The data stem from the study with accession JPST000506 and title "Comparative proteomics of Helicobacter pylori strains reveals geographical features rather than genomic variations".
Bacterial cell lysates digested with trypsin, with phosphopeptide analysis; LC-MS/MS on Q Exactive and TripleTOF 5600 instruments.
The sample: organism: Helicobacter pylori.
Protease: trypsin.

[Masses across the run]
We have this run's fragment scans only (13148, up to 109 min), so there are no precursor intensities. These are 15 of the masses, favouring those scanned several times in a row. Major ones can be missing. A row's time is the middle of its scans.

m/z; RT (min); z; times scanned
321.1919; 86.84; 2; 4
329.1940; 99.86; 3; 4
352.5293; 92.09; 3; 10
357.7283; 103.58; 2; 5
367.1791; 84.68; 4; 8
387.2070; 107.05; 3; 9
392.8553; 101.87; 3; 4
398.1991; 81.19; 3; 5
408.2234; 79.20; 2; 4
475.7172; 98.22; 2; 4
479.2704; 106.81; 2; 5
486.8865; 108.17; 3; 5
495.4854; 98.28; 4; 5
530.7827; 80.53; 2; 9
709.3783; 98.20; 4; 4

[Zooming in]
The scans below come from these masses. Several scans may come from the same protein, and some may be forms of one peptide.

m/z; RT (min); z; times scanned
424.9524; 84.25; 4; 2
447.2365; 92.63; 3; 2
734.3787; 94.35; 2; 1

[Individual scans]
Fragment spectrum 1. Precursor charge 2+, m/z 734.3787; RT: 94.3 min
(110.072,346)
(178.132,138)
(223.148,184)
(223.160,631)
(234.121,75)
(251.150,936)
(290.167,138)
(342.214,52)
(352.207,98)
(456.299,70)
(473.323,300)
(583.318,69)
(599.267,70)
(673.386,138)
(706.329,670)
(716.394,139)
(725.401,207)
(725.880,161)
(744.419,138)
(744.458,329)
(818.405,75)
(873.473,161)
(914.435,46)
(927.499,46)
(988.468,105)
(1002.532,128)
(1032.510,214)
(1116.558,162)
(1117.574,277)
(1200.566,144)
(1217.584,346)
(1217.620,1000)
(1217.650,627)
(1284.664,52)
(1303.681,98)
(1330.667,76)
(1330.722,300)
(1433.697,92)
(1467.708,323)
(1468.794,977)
Fragment annotation:
| m/z | ion |
|---|---|
| 1217.620 | y10 |
| 251.150 | b2 |
| 706.329 | b6-H2O |
| 110.072 | immonium H |
| 1330.722 | y11 |
| 473.323 | y3 |
| 1116.558 | y9 |
| 725.880 | prec-NH3 2+ |
| 873.473 | y7 |
| 1200.566 | y10-NH3 |
| 673.386 | y5 |
| 1002.532 | y8 |
| 456.299 | y3-NH3 |
Peptide: HLTNEEAAEIRK(+57.02) (35%) or HLTNEEAAE(+57.02)IRK (20%)

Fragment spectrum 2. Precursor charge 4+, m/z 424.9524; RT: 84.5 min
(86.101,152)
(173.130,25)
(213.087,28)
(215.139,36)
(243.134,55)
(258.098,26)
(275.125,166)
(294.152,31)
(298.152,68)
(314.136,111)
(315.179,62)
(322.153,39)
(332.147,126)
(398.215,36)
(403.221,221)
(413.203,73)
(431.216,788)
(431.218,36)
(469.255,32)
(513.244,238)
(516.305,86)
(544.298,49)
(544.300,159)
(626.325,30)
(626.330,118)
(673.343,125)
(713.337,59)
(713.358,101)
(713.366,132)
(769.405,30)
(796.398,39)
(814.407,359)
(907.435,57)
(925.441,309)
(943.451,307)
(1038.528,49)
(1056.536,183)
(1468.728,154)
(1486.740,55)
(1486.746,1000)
Fragment annotation:
| m/z | ion |
|---|---|
| 431.216 | b4 |
| 403.221 | a4 |
| 275.125 | b2 |
| 332.147 | b3 |
| 673.343 | b6 |
| 314.136 | b3-H2O |
| 516.305 | a5 |
| 413.203 | b4-H2O |
| 544.298 | b5 |
Peptide: HHGVIETSLDMGMRN (80%)

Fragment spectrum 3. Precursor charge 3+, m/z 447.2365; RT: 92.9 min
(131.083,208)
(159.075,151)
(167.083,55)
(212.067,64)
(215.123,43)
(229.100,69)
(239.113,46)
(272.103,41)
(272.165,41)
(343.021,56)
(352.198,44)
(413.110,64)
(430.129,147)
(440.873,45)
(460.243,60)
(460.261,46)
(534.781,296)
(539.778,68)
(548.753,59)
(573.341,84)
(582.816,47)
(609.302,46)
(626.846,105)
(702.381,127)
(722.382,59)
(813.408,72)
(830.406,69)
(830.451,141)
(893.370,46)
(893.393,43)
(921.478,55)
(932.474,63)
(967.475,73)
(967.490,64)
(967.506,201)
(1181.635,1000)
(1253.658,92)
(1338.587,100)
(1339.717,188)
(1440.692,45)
Fragment annotation:
| m/z | ion |
|---|---|
| 1181.635 | y10 |
| 534.781 | y9 2+ |
| 131.083 | a2 |
| 159.075 | b2 |
| 830.451 | y7 |
| 702.381 | y6 |
| 626.846 | y11 2+ |
| 573.341 | y5 |
| 813.408 | y7-NH3 |
| 967.490 | y8 |
| 460.243 | y4 |
| 582.816 | y10-NH3 2+ |
| 352.198 | LTH internal |
| 272.165 | b3 |
Peptide: SALTHQEINQAK (99%)

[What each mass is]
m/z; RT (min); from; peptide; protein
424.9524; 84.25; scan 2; HHGVIETSLDMGMRN (uncertain); rpsF, if the peptide is right
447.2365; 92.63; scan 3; SALTHQEINQAK; Insulinase family protein (A0AAE7TSN3)
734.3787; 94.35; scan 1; HLTNEEAAEIRK(+57.02) (only a guess); a variant or close relative of katA, if the peptide is right